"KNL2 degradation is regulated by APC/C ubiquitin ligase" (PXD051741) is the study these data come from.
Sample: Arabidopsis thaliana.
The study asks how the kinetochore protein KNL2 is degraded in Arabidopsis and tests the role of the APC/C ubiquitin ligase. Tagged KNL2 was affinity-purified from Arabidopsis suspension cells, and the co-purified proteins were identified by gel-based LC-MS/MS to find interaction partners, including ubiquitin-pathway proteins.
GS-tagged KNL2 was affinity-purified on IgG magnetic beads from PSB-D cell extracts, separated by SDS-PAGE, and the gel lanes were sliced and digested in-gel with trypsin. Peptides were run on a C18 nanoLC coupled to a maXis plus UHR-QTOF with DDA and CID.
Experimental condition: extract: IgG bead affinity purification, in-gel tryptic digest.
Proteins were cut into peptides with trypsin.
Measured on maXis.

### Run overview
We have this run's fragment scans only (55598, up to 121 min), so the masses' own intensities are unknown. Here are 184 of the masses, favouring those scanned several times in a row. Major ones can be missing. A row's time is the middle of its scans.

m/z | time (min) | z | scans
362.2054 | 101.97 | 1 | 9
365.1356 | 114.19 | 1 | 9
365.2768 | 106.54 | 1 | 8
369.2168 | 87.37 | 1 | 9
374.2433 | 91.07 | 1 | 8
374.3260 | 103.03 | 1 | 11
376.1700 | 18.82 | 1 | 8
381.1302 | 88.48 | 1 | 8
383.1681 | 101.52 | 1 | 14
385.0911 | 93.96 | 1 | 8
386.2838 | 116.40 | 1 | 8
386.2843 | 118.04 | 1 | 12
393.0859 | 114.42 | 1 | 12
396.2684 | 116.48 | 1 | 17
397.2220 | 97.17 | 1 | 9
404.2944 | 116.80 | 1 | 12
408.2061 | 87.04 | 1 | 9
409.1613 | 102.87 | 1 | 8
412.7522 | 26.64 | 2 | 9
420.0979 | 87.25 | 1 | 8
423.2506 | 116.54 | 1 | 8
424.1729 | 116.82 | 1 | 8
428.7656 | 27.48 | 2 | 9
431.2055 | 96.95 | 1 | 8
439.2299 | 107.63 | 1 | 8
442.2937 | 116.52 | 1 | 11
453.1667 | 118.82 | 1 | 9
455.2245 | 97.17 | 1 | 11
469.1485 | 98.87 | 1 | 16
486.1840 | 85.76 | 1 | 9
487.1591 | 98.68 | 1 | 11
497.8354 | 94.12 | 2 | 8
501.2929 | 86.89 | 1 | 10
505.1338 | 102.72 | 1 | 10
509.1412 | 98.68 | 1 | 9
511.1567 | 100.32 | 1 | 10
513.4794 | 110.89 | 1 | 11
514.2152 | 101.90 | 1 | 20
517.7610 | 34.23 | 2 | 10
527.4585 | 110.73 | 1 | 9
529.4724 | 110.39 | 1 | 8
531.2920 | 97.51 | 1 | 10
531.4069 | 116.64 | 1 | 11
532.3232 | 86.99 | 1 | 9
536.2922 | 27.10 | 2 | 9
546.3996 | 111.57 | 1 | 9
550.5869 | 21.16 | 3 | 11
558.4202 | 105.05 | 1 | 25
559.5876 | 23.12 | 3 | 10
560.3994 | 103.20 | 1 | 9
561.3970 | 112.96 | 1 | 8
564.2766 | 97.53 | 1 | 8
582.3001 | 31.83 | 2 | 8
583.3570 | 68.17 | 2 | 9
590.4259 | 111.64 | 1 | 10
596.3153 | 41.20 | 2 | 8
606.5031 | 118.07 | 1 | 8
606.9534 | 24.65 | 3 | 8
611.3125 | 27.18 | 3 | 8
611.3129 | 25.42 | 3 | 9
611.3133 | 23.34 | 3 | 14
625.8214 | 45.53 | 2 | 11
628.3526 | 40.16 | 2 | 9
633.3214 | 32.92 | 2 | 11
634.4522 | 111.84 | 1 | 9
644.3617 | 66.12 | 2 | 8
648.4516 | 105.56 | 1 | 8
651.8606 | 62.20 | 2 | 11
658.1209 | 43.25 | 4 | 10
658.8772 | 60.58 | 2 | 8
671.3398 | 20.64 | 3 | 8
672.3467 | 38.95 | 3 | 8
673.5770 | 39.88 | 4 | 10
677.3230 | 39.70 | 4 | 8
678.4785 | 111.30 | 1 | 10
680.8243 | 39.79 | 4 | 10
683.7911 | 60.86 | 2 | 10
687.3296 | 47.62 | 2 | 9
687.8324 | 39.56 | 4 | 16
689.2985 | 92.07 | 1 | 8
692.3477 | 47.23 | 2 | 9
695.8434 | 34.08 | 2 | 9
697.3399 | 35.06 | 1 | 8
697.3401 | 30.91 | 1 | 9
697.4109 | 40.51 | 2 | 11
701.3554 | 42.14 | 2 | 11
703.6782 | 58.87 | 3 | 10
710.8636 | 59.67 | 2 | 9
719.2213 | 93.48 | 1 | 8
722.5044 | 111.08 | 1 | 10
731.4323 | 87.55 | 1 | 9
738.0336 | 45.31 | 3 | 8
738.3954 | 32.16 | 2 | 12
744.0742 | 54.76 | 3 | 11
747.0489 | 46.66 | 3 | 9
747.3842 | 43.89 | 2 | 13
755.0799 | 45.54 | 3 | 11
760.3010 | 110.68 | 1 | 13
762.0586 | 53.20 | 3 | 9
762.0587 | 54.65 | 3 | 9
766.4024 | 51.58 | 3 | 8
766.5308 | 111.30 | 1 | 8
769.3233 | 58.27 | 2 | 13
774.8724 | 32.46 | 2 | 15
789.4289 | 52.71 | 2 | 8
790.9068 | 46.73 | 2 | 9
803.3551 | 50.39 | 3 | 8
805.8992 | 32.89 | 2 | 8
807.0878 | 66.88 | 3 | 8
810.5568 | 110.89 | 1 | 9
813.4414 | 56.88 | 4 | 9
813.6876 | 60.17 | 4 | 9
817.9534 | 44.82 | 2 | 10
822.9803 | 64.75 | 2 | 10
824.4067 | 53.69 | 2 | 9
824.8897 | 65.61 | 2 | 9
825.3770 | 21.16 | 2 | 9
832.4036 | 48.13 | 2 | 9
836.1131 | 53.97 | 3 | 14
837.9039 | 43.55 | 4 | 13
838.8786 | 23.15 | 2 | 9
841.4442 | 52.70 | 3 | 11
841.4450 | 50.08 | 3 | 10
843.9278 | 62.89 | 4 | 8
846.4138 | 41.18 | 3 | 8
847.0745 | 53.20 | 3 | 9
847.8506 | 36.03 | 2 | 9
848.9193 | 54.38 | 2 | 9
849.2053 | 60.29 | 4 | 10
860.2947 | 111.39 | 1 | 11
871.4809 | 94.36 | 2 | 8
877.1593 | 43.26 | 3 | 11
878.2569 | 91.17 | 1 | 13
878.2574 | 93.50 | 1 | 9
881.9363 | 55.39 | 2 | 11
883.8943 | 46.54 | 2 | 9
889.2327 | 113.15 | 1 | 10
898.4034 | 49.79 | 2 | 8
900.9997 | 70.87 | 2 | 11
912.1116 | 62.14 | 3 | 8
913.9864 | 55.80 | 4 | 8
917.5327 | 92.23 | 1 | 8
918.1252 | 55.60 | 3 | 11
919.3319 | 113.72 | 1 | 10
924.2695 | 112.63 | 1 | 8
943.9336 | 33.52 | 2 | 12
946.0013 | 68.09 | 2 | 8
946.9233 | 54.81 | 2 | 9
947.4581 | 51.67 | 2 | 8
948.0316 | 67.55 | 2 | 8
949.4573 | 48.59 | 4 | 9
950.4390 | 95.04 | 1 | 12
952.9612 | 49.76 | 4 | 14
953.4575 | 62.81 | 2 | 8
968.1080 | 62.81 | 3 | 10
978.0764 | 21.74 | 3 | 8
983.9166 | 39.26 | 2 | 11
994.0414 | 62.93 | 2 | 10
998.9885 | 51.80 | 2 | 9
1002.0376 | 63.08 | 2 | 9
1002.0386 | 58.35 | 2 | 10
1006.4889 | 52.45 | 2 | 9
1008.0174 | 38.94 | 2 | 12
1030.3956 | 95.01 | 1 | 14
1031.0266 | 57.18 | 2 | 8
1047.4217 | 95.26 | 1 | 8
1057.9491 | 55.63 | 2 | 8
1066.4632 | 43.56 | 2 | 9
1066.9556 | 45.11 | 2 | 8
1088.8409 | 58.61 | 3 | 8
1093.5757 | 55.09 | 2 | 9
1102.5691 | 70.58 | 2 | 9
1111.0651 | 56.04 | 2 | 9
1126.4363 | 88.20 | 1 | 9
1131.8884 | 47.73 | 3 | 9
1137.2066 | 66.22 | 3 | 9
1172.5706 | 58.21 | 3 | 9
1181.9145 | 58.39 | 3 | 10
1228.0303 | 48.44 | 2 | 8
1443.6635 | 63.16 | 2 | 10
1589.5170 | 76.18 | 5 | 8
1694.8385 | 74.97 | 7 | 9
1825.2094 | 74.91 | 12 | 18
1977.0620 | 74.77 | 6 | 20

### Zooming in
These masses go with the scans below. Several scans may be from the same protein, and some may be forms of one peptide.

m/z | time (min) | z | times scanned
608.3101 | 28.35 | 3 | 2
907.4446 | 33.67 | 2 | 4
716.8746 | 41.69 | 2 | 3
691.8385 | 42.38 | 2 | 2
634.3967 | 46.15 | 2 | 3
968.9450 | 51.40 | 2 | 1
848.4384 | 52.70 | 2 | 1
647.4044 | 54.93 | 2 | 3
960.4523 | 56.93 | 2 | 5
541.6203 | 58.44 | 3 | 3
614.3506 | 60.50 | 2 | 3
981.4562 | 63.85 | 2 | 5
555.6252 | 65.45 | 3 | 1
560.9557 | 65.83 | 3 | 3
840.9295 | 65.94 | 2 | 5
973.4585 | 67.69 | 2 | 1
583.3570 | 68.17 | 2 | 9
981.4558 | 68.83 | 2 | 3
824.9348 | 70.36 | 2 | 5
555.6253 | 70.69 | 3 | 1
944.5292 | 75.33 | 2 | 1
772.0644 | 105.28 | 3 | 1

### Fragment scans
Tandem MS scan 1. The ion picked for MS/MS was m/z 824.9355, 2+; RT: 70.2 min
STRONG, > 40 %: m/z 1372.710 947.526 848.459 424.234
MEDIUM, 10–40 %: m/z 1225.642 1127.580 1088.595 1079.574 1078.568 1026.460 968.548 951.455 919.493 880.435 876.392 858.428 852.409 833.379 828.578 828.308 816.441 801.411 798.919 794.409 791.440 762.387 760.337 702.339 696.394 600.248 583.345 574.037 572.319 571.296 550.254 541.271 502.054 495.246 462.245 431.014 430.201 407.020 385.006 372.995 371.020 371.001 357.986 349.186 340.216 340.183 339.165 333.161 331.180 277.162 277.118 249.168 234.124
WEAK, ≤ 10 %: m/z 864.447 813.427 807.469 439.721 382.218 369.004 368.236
Top hit: [Delta:H(2)C(2)]-LHFFMVGFAPLTSR (prob. 0.40) / none of these (prob. 0.60)
Ion assignments:
249.17  a2
277.16  b2
424.23  b3
571.30  b4
702.34  b5
791.44  y7
801.41  b6
848.46  y8
858.43  b7
947.53  y9
1078.57  y10
1079.57  y10 isotope
1225.64  y11
1372.71  y12

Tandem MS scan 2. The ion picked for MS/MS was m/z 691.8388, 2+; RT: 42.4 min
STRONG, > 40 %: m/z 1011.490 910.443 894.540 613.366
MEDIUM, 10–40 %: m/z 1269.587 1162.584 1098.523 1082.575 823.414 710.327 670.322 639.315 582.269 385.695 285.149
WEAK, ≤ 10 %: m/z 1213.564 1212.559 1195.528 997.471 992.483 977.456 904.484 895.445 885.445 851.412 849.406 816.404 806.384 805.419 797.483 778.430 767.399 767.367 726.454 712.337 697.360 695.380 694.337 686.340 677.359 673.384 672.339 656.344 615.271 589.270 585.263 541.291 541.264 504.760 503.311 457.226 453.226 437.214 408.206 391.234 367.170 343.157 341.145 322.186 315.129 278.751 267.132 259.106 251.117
Top hit: IGNSTSIQEMFR (prob. 0.99)
Ion assignments:
322.19  y2
453.23  y3
582.27  y4
710.33  y5
806.38  y6-NH3
823.41  y6
910.44  y7
1011.49  y8
1098.52  y9
1195.53  y10-NH3
1212.56  y10
1213.56  y10 isotope
1269.59  y11

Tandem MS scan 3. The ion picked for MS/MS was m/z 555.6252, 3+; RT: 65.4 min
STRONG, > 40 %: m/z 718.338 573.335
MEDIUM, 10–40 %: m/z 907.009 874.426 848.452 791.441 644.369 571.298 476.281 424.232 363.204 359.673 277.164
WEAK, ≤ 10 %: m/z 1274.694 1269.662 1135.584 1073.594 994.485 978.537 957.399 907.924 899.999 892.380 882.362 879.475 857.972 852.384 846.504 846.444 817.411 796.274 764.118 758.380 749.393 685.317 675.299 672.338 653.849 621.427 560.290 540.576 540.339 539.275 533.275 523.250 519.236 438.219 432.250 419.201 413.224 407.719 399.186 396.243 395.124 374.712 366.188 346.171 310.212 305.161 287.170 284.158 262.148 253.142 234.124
Top hit: [Delta:H(2)C(2)]-LHFFM[Oxidation]VGFAPLTSR (prob. 0.90)
Ion assignments:
262.15  y2
277.16  b2
287.17  y5^2
346.17  y3-NH3
359.67  b5^2
363.20  y3
396.24  a3
424.23  b3
476.28  y4
539.28  y10-NH3^2
571.30  b4
573.34  y5
644.37  y6
718.34  b5
791.44  y7
817.41  b6
848.45  y8
874.43  b7

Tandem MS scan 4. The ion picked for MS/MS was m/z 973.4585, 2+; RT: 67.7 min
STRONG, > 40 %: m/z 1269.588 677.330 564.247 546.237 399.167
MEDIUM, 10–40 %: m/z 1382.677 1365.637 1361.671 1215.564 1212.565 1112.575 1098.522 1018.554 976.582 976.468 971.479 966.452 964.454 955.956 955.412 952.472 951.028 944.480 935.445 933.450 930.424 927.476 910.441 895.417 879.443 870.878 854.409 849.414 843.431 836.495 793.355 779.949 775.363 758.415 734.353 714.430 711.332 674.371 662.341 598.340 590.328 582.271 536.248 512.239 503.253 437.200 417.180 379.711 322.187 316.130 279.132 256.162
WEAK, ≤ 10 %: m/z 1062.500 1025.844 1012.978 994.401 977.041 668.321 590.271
Against scan 2, the neutral mass is about 563.24 Da heavier. Recurring here: scan 2's y2, y4, y7, y9, y10 and y11.
Top hit: [Delta:H(2)C(2)]-MASTFIGNSTSIQEMFR (prob. 0.90)
Ion assignments:
316.13  b3
322.19  y2
399.17  b4-H2O
417.18  b4
546.24  b5-H2O
564.25  b5
582.27  y4
677.33  b6
734.35  b7
910.44  y7
964.45  p-H2O^2
1098.52  y9
1212.57  y10
1269.59  y11
1365.64  y12-NH3
1382.68  y12

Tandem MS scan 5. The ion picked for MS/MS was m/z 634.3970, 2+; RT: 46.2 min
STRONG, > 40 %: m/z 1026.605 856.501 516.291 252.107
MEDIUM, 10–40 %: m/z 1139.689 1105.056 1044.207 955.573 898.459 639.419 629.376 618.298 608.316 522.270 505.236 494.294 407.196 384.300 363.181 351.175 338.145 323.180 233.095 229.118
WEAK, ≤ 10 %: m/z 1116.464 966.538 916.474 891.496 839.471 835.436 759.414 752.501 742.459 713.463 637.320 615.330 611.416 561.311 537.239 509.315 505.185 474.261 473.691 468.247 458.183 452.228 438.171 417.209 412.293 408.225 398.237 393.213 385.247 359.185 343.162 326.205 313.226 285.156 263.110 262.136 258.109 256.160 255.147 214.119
Top hit: KLAVNLIPFPR (prob. 0.99)
Ion assignments:
214.12  int(VN)
255.15  y2-NH3
285.16  int(AVN)
313.23  b3
398.24  int(LAVN)
412.29  b4
516.29  y4
629.38  y5
639.42  b6
742.46  y6
752.50  b7
839.47  y7-NH3
856.50  y7
955.57  y8
1026.61  y9
1139.69  y10

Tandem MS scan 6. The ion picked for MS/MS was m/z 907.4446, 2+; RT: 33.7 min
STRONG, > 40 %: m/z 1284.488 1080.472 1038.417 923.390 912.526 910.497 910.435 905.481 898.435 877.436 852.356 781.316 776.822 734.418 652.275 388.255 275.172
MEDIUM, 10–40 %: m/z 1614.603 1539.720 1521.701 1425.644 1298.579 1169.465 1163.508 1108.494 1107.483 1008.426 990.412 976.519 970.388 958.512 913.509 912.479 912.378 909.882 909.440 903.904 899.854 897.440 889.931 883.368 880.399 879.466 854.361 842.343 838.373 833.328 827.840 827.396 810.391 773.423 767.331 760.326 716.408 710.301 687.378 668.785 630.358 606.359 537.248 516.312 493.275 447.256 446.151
Top hit: EILHIQGGQC[Trioxidation]GNQIGAK (prob. 0.90)
Ion assignments:
275.17  y3
388.26  y4
493.28  b4
516.31  y5
606.36  b5
630.36  y6
687.38  y7
716.41  b6-H2O
734.42  b6
773.42  b7-H2O
838.37  y8
898.44  p-H2O^2
958.51  b9-H2O
976.52  b9
1080.47  y11
1298.58  b12
1521.70  b14-H2O
1539.72  b14

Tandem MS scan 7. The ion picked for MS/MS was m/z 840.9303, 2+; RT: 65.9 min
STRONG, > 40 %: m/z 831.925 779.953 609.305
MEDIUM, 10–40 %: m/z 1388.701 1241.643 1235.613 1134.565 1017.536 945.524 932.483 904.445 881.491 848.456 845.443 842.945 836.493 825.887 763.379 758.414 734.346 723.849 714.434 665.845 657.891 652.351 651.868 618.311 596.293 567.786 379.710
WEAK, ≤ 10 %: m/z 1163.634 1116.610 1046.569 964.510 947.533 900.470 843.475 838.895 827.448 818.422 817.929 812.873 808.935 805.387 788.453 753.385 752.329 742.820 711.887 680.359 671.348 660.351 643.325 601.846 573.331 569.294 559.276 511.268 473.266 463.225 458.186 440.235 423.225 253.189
Top hit: [Acetyl]-LHFFM[Oxidation]VGFAPLTSR (prob. 0.35) / none of these (prob. 0.65)
Ion assignments:
440.24  b3
569.29  b4-H2O
573.33  y5
734.35  b5
763.38  y13^2
808.94  p-CH4SO^2
831.93  p-H2O^2
848.46  y8
947.53  y9
1241.64  y11
1388.70  y12

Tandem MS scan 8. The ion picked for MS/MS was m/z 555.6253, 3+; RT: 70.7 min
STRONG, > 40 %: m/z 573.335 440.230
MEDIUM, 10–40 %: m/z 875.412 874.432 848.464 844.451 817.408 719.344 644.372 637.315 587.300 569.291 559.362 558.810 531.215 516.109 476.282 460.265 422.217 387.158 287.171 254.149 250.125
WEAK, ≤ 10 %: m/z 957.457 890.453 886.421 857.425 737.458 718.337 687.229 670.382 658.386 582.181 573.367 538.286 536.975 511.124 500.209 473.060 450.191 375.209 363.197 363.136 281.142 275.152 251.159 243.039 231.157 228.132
Same precursor as scan 3, but 5 min later. A modification may sit on another residue here, which would move the fragments between the two sites. Shared peaks include that scan's b6, b7, y3, y4, y5, y5^2, y6 and y8.
Top hit: [Acetyl]-LHFFMVGFAPLTSR (prob. 0.90)
Ion assignments:
275.15  b2-H2O
287.17  y5^2
363.20  y3
422.22  b3-H2O
440.23  b3
476.28  y4
569.29  b4-H2O
573.34  y5
587.30  b4
644.37  y6
718.34  b5
817.41  b6
848.46  y8
874.43  b7

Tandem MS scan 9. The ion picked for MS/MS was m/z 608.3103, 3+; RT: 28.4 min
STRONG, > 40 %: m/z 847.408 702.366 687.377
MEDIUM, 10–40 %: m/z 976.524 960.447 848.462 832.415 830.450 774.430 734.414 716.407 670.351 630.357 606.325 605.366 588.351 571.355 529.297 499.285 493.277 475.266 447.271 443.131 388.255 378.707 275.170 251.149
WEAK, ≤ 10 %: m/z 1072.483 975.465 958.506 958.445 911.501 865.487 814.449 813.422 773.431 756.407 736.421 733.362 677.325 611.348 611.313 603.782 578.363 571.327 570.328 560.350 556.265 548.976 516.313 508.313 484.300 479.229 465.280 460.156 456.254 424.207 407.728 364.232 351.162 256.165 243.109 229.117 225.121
Against scan 6, the neutral mass is about 9.03 Da heavier. The peaks in common include that scan's b4, b6, b9, y3, y4, y5, y6 and y7. Shifted by that mass: that scan's y8 to 847.41.
Top hit: EILHIQGGQC[Carbamidomethyl]GNQIGAK (prob. 0.99)
Ion assignments:
225.12  b2-H2O
243.11  int(NQ)
251.15  int(LH)
275.17  y3
364.23  int(ILH)
388.26  y4
424.21  y8^2
465.28  a4
475.27  b4-H2O
493.28  b4
499.29  y5-NH3
516.31  y5
588.35  b5-H2O
630.36  y6
670.35  y7-NH3
687.38  y7
716.41  b6-H2O
734.41  b6
773.43  b7-H2O
830.45  b8-H2O
847.41  y8
848.46  b8
958.45  y9-NH3
958.51  b9-H2O
975.47  y9
976.52  b9
1072.48  y11-NH3

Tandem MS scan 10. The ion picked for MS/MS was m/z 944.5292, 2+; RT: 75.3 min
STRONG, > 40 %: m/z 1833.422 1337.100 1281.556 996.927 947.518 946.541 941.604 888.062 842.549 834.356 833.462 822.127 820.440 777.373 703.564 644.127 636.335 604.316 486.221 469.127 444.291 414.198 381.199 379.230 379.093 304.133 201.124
Top hit: GVM[Oxidation]ISNESIVTLIAGVIR (prob. 0.90)
Ion assignments:
304.13  b3
444.29  y4
834.36  b8
842.55  y8
941.60  y9

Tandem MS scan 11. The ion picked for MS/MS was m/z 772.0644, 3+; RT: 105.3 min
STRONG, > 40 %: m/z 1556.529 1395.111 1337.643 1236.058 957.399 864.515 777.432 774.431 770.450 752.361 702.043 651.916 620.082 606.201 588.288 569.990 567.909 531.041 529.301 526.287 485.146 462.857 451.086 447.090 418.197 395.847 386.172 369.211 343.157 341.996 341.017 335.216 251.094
Top hit: unidentified

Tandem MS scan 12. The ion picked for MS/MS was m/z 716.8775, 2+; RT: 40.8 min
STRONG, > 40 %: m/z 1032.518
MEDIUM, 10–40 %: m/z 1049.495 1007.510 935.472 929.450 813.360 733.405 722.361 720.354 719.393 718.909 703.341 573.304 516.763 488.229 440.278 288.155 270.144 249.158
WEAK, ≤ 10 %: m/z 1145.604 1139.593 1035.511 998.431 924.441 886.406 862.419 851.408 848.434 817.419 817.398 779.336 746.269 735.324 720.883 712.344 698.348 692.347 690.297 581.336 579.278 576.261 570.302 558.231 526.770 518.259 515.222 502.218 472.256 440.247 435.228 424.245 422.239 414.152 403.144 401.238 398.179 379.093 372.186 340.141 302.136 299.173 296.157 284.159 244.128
Top hit: STVLPSDGLSSELK (prob. 0.90)
Ion assignments:
270.14  b3-H2O
288.16  b3
401.24  b4
516.76  y10^2
573.30  y11^2
733.41  y7
848.43  y8
935.47  y9
1032.52  y10
1145.60  y11

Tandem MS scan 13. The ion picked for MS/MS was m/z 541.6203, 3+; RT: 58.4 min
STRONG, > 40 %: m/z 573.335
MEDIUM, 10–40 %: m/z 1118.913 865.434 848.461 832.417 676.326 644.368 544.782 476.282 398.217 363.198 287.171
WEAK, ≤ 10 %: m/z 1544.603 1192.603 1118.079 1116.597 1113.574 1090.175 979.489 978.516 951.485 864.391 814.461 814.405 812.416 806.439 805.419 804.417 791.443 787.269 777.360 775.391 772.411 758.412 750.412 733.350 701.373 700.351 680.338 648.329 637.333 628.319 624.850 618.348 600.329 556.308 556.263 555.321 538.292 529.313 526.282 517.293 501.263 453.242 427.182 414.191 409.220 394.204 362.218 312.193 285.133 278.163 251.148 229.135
Compared with scan 8, the neutral mass is about 42.02 Da lighter. The peaks in common include that scan's y3, y4, y5, y5^2, y6 and y8. Shifted by that mass: scan 8's b3 to 398.22, b5 to 676.33, b6 to 775.39, b7 to 832.42.
Top hit: LHFFMVGFAPLTSR (prob. 0.99)
Ion assignments:
251.15  b2
278.16  y5-H2O^2
285.13  int(HF)
287.17  y5^2
312.19  int(PLT)
363.20  y3
398.22  b3
409.22  y11^3
476.28  y4
555.32  y5-H2O
556.31  y5-NH3
573.34  y5
644.37  y6
648.33  a5
676.33  b5
775.39  b6
791.44  y7
804.42  a7
814.41  b7-H2O
832.42  b7
848.46  y8
951.49  a8
979.49  b8

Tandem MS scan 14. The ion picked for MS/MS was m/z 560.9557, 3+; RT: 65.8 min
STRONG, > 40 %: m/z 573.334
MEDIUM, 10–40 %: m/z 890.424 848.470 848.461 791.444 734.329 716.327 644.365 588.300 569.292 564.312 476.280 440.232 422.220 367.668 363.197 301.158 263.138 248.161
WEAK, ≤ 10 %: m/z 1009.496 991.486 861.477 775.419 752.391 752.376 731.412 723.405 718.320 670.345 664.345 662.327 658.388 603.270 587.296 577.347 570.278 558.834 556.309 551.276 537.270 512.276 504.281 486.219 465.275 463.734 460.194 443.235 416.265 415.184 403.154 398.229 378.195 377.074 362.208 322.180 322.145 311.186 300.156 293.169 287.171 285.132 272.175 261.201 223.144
Compared with scan 8, this peptide measures about 15.99 Da heavier. Shared peaks include scan 8's b3, b4, y3, y4, y5, y5^2, y6 and y8. Shifted by that mass: that scan's b5 to 734.33, b7 to 890.42.
Top hit: [Acetyl]-LHFFM[Oxidation]VGFAPLTSR (prob. 0.85) / none of these (prob. 0.15)
Ion assignments:
285.13  int(HF)
287.17  y5^2
363.20  y3
367.67  b5^2
422.22  b3-H2O
440.23  b3
476.28  y4
556.31  y5-NH3
569.29  b4-H2O
573.33  y5
587.30  b4
644.37  y6
716.33  b5-H2O
734.33  b5
791.44  y7
848.46  y8
890.42  b7

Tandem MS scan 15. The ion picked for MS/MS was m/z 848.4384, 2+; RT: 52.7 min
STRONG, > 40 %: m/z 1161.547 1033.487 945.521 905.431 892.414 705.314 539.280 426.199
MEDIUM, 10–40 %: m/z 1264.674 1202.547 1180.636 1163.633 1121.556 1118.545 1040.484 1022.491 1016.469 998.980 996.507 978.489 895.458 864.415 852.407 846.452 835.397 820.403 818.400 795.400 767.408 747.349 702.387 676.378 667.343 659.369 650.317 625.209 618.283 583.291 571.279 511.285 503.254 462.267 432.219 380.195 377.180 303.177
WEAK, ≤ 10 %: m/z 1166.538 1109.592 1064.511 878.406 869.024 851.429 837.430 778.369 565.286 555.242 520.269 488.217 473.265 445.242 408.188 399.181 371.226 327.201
Top hit: VTEWALTQSGSTLFR (prob. 0.90)
Ion assignments:
767.41  y7
895.46  y8
978.49  y9-H2O
996.51  y9
1109.59  y10
1180.64  y11

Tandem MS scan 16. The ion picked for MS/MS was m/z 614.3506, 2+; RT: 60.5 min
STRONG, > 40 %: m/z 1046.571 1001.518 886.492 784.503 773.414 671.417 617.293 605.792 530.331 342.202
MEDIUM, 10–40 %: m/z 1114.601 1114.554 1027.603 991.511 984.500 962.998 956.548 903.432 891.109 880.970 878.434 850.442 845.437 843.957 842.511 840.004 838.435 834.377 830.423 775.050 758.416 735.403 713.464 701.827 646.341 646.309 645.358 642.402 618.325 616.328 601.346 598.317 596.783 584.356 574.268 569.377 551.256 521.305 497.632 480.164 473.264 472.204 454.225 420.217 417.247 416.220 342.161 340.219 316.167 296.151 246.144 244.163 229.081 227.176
Top hit: LIDLQDILER (prob. 0.99)
Ion assignments:
227.18  b2
342.20  b3
417.25  y3
472.20  int(DLQD)
530.33  y4
645.36  y5
773.41  y6
886.49  y7
984.50  y8-NH3
1001.52  y8
1114.60  y9

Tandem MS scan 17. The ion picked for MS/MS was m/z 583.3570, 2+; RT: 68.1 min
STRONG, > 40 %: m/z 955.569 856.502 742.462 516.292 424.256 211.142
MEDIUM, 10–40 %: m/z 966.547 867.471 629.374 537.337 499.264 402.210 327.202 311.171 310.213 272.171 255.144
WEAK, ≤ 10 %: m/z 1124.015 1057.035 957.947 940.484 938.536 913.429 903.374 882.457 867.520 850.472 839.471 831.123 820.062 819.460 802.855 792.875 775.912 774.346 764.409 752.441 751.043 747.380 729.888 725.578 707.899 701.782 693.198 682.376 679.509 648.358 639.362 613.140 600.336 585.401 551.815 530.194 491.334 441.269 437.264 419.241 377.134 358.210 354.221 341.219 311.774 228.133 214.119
Compared with scan 5, the neutral mass is about 102.08 Da lighter. Shared peaks include scan 5's y4, y5, y6, y7 and y8. Moved by the same mass: scan 5's b3 to 211.14 (b2 here), b4 to 310.21 (b3 here), b6 to 537.34 (b5 here).
Top hit: [Delta:H(2)C(2)]-LAVNLIPFPR (prob. 0.90)
Ion assignments:
211.14  b2
214.12  int(VN)
228.13  int(NL)
255.14  y2-NH3
272.17  y2
310.21  b3
327.20  int(VNL)
341.22  int(NLI)
358.21  int(IPF)
402.21  y3-NH3
419.24  y3
424.26  b4
499.26  y4-NH3
516.29  y4
537.34  b5
629.37  y5
742.46  y6
839.47  y7-NH3
856.50  y7
938.54  y8-NH3
955.57  y8

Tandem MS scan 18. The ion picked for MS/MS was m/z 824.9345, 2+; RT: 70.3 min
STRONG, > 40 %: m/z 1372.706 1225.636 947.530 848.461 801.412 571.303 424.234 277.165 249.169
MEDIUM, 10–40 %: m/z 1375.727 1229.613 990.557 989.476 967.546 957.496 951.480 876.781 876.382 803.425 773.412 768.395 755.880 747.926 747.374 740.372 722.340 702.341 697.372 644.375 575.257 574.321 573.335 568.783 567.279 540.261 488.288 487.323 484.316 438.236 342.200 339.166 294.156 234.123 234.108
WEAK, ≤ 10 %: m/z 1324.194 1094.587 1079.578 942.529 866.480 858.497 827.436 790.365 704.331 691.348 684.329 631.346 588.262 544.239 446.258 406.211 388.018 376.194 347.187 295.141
Relative to scan 3, the neutral mass is about 16.00 Da lighter. Recurring here: that scan's b2, b3, b4, y5, y6 and y8. Moved by the same mass: that scan's b5 to 702.34, b6 to 801.41.
Top hit: [Delta:H(2)C(2)]-LHFFMVGFAPLTSR (prob. 0.70) / none of these (prob. 0.30)
Ion assignments:
249.17  a2
277.17  b2
295.14  int(FF)
424.23  b3
571.30  b4
573.34  y5
644.38  y6
684.33  b5-H2O
702.34  b5
773.41  a6
801.41  b6
848.46  y8
947.53  y9
1225.64  y11
1372.71  y12

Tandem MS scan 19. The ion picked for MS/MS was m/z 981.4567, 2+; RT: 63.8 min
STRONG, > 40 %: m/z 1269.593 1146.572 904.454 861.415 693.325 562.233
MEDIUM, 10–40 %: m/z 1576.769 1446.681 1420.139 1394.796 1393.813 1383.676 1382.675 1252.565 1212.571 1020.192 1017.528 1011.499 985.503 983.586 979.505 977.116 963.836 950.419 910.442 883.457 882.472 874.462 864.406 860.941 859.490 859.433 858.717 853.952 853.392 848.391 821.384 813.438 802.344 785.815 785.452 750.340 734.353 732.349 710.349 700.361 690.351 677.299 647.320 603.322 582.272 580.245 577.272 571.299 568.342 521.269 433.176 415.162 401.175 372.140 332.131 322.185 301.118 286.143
Against scan 4, the neutral mass is about 16.00 Da heavier. Recurring here: scan 4's y2, y4, y7, y10, y11 and y12. Shifted by that mass: that scan's b3 to 332.13, b4 to 433.18, b5 to 580.25, b6 to 693.33, b7 to 750.34.
Top hit: [Acetyl]-MASTFIGNSTSIQEMFR (prob. 0.90)
Ion assignments:
322.19  y2
332.13  b3
415.16  b4-H2O
433.18  b4
562.23  b5-H2O
580.25  b5
582.27  y4
693.33  b6
732.35  b7-H2O
750.34  b7
864.41  b8
910.44  y7
1011.50  y8
1212.57  y10
1252.57  b12
1269.59  y11
1382.68  y12

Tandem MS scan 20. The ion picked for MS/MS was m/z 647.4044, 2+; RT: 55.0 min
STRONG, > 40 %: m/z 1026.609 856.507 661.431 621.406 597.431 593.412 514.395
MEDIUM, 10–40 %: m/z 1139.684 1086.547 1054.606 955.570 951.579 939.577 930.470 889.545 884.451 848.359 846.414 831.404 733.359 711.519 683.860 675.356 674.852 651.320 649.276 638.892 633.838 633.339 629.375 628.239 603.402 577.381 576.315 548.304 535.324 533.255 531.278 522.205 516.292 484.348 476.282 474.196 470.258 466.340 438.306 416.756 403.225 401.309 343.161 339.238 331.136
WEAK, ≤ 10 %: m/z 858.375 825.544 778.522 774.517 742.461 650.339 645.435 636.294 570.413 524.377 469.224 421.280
Against scan 5, the neutral mass is about 26.01 Da heavier. Recurring here: that scan's y4, y5, y6, y7, y8, y9 and y10. Shifted by that mass: scan 5's b3 to 339.24, b4 to 438.31, b7 to 778.52.
Top hit: [Delta:H(2)C(2)]-KLAVNLIPFPR (prob. 0.70) / none of these (prob. 0.30)
Ion assignments:
339.24  b3
421.28  b4-NH3
438.31  b4
516.29  y4
535.32  b5-NH3
629.38  y5
638.89  p-NH3^2
742.46  y6
778.52  b7
856.51  y7
955.57  y8
1026.61  y9
1139.68  y10

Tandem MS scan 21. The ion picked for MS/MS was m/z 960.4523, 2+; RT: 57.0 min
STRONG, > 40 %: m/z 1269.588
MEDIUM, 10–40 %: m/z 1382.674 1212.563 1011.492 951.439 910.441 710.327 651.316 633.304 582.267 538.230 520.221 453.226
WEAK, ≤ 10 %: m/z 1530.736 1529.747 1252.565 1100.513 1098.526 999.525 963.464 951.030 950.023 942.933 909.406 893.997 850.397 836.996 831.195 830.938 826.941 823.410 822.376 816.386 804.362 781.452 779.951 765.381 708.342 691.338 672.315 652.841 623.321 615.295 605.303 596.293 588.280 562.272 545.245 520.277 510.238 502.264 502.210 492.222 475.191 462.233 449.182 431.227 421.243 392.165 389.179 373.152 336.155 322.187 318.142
Relative to scan 4, this peptide measures about 26.01 Da lighter. The peaks in common include that scan's y2, y4, y7, y9, y10, y11 and y12. Moved by the same mass: scan 4's b5 to 538.23, b6 to 651.32, b7 to 708.34.
Top hit: MASTFIGNSTSIQEMFR (prob. 0.99)
Ion assignments:
318.14  int(STF-H2O)
322.19  y2
336.16  int(STF)
373.15  b4-H2O
453.23  y3
510.24  a5
520.22  b5-H2O
538.23  b5
582.27  y4
623.32  a6
633.30  b6-H2O
651.32  b6
708.34  b7
710.33  y5
765.38  y13^2
804.36  b8-H2O
822.38  b8
823.41  y6
850.40  y15-H2O^2
909.41  b9
910.44  y7
951.44  p-H2O^2
1011.49  y8
1098.53  y9
1212.56  y10
1252.57  y11-NH3
1269.59  y11
1382.67  y12
1529.75  y13

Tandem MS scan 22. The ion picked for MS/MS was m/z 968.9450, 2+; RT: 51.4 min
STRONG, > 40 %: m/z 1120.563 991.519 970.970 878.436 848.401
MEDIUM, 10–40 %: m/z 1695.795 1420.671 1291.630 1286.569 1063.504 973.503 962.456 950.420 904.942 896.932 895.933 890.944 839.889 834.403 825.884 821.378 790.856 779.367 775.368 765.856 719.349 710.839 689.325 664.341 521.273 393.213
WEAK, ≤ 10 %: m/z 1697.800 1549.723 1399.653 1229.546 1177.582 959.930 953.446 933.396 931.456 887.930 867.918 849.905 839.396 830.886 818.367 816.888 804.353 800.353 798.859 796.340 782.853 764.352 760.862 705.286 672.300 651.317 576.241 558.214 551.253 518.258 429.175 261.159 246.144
Relative to scan 21, this peptide measures about 16.99 Da heavier. Recurring here: scan 21's b6. Moved by the same mass: scan 21's y10 to 1229.55, y11 to 1286.57, y12 to 1399.65.
Top hit: MASTFIGN[Deamidated]STSIQEM[Oxidation]FR (prob. 0.65) / none of these (prob. 0.35)
Ion assignments:
651.32  b6
959.93  p-H2O^2
1229.55  y10
1286.57  y11
1399.65  y12

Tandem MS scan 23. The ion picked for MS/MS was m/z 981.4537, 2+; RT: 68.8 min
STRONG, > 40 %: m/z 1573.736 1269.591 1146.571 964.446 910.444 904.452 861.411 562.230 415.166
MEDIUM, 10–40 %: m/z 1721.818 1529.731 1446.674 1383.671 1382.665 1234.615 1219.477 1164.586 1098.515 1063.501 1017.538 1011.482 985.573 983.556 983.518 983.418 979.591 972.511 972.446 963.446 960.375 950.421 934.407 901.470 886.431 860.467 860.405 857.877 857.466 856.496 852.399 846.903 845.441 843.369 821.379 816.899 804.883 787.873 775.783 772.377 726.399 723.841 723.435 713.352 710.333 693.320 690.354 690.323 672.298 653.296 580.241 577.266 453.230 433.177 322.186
Against scan 4, the neutral mass is about 15.99 Da heavier. Shared peaks include scan 4's y2, y7, y9, y11 and y12. Moved by the same mass: scan 4's b4 to 433.18, b5 to 580.24, b6 to 693.32.
Top hit: [Delta:H(2)C(2)]-M[Oxidation]ASTFIGNSTSIQEMFR (prob. 0.85) / none of these (prob. 0.15)
Ion assignments:
322.19  y2
415.17  b4-H2O
433.18  b4
453.23  y3
562.23  b5-H2O
580.24  b5
693.32  b6
710.33  y5
886.43  y16-NH3^2
910.44  y7
934.41  b9-NH3
972.45  p-H2O^2
1011.48  y8
1098.52  y9
1269.59  y11
1382.67  y12
1529.73  y13

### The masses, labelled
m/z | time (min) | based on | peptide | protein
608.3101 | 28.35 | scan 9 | EILHIQGGQC[Carbamidomethyl]GNQIGAK | TUBB3 (or a close relative)
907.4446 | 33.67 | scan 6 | EILHIQGGQC[Trioxidation]GNQIGAK | TUBB3 (or a close relative)
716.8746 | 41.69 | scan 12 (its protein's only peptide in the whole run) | STVLPSDGLSSELK | Alkaline/neutral invertase (A0A178U7S2) (rests on one peptide)
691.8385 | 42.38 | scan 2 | IGNSTSIQEMFR | TUBB3 (or a close relative)
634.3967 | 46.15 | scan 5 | KLAVNLIPFPR | TUBB3 (or a close relative)
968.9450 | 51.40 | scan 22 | MASTFIGN[Deamidated]STSIQEM[Oxidation]FR (uncertain) | TUBB3 (or a close relative), if the peptide is right
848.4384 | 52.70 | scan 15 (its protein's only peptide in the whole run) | VTEWALTQSGSTLFR | TAF6B (rests on one peptide)
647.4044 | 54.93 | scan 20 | [Delta:H(2)C(2)]-KLAVNLIPFPR (uncertain) | TUBB3 (or a close relative), if the peptide is right
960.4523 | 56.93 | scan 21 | MASTFIGNSTSIQEMFR | TUBB3 (or a close relative)
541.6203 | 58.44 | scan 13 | LHFFMVGFAPLTSR | TUBB3 (or a close relative)
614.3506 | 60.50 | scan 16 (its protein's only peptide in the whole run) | LIDLQDILER | hypothetical protein (A0A7G2ERY8) (rests on one peptide)
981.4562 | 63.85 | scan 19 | [Acetyl]-MASTFIGNSTSIQEMFR | TUBB3 (or a close relative)
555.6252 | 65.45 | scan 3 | [Delta:H(2)C(2)]-LHFFM[Oxidation]VGFAPLTSR | TUBB3 (or a close relative)
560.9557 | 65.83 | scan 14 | [Acetyl]-LHFFM[Oxidation]VGFAPLTSR | TUBB3 (or a close relative)
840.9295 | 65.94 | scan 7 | [Acetyl]-LHFFM[Oxidation]VGFAPLTSR (only a guess) | TUBB3 (or a close relative), if the peptide is right
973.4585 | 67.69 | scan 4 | [Delta:H(2)C(2)]-MASTFIGNSTSIQEMFR | TUBB3 (or a close relative)
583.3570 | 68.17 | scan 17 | [Delta:H(2)C(2)]-LAVNLIPFPR | TUBB3 (or a close relative)
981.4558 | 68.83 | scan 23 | [Delta:H(2)C(2)]-M[Oxidation]ASTFIGNSTSIQEMFR | TUBB3 (or a close relative)
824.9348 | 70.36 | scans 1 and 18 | [Delta:H(2)C(2)]-LHFFMVGFAPLTSR (uncertain) | TUBB3 (or a close relative), if the peptide is right
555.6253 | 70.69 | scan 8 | [Acetyl]-LHFFMVGFAPLTSR | TUBB3 (or a close relative)
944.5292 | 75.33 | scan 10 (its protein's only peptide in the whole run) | GVM[Oxidation]ISNESIVTLIAGVIR | LACS4 (rests on one peptide)
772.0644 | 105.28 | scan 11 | unknown | -

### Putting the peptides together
- Scans 2, 3, 4, 5, 6, 8, 9, 13, 14, 17, 19, 21 and 23: 6 peptides of Tubulin beta-3 chain (TUBB3, Q9ASR0). These scans cover residues 3-19, 252-276 and 363-379 of its 450 residues. Each could also come from a close relative. Scans 1, 7, 18, 20 and 22 may belong here too.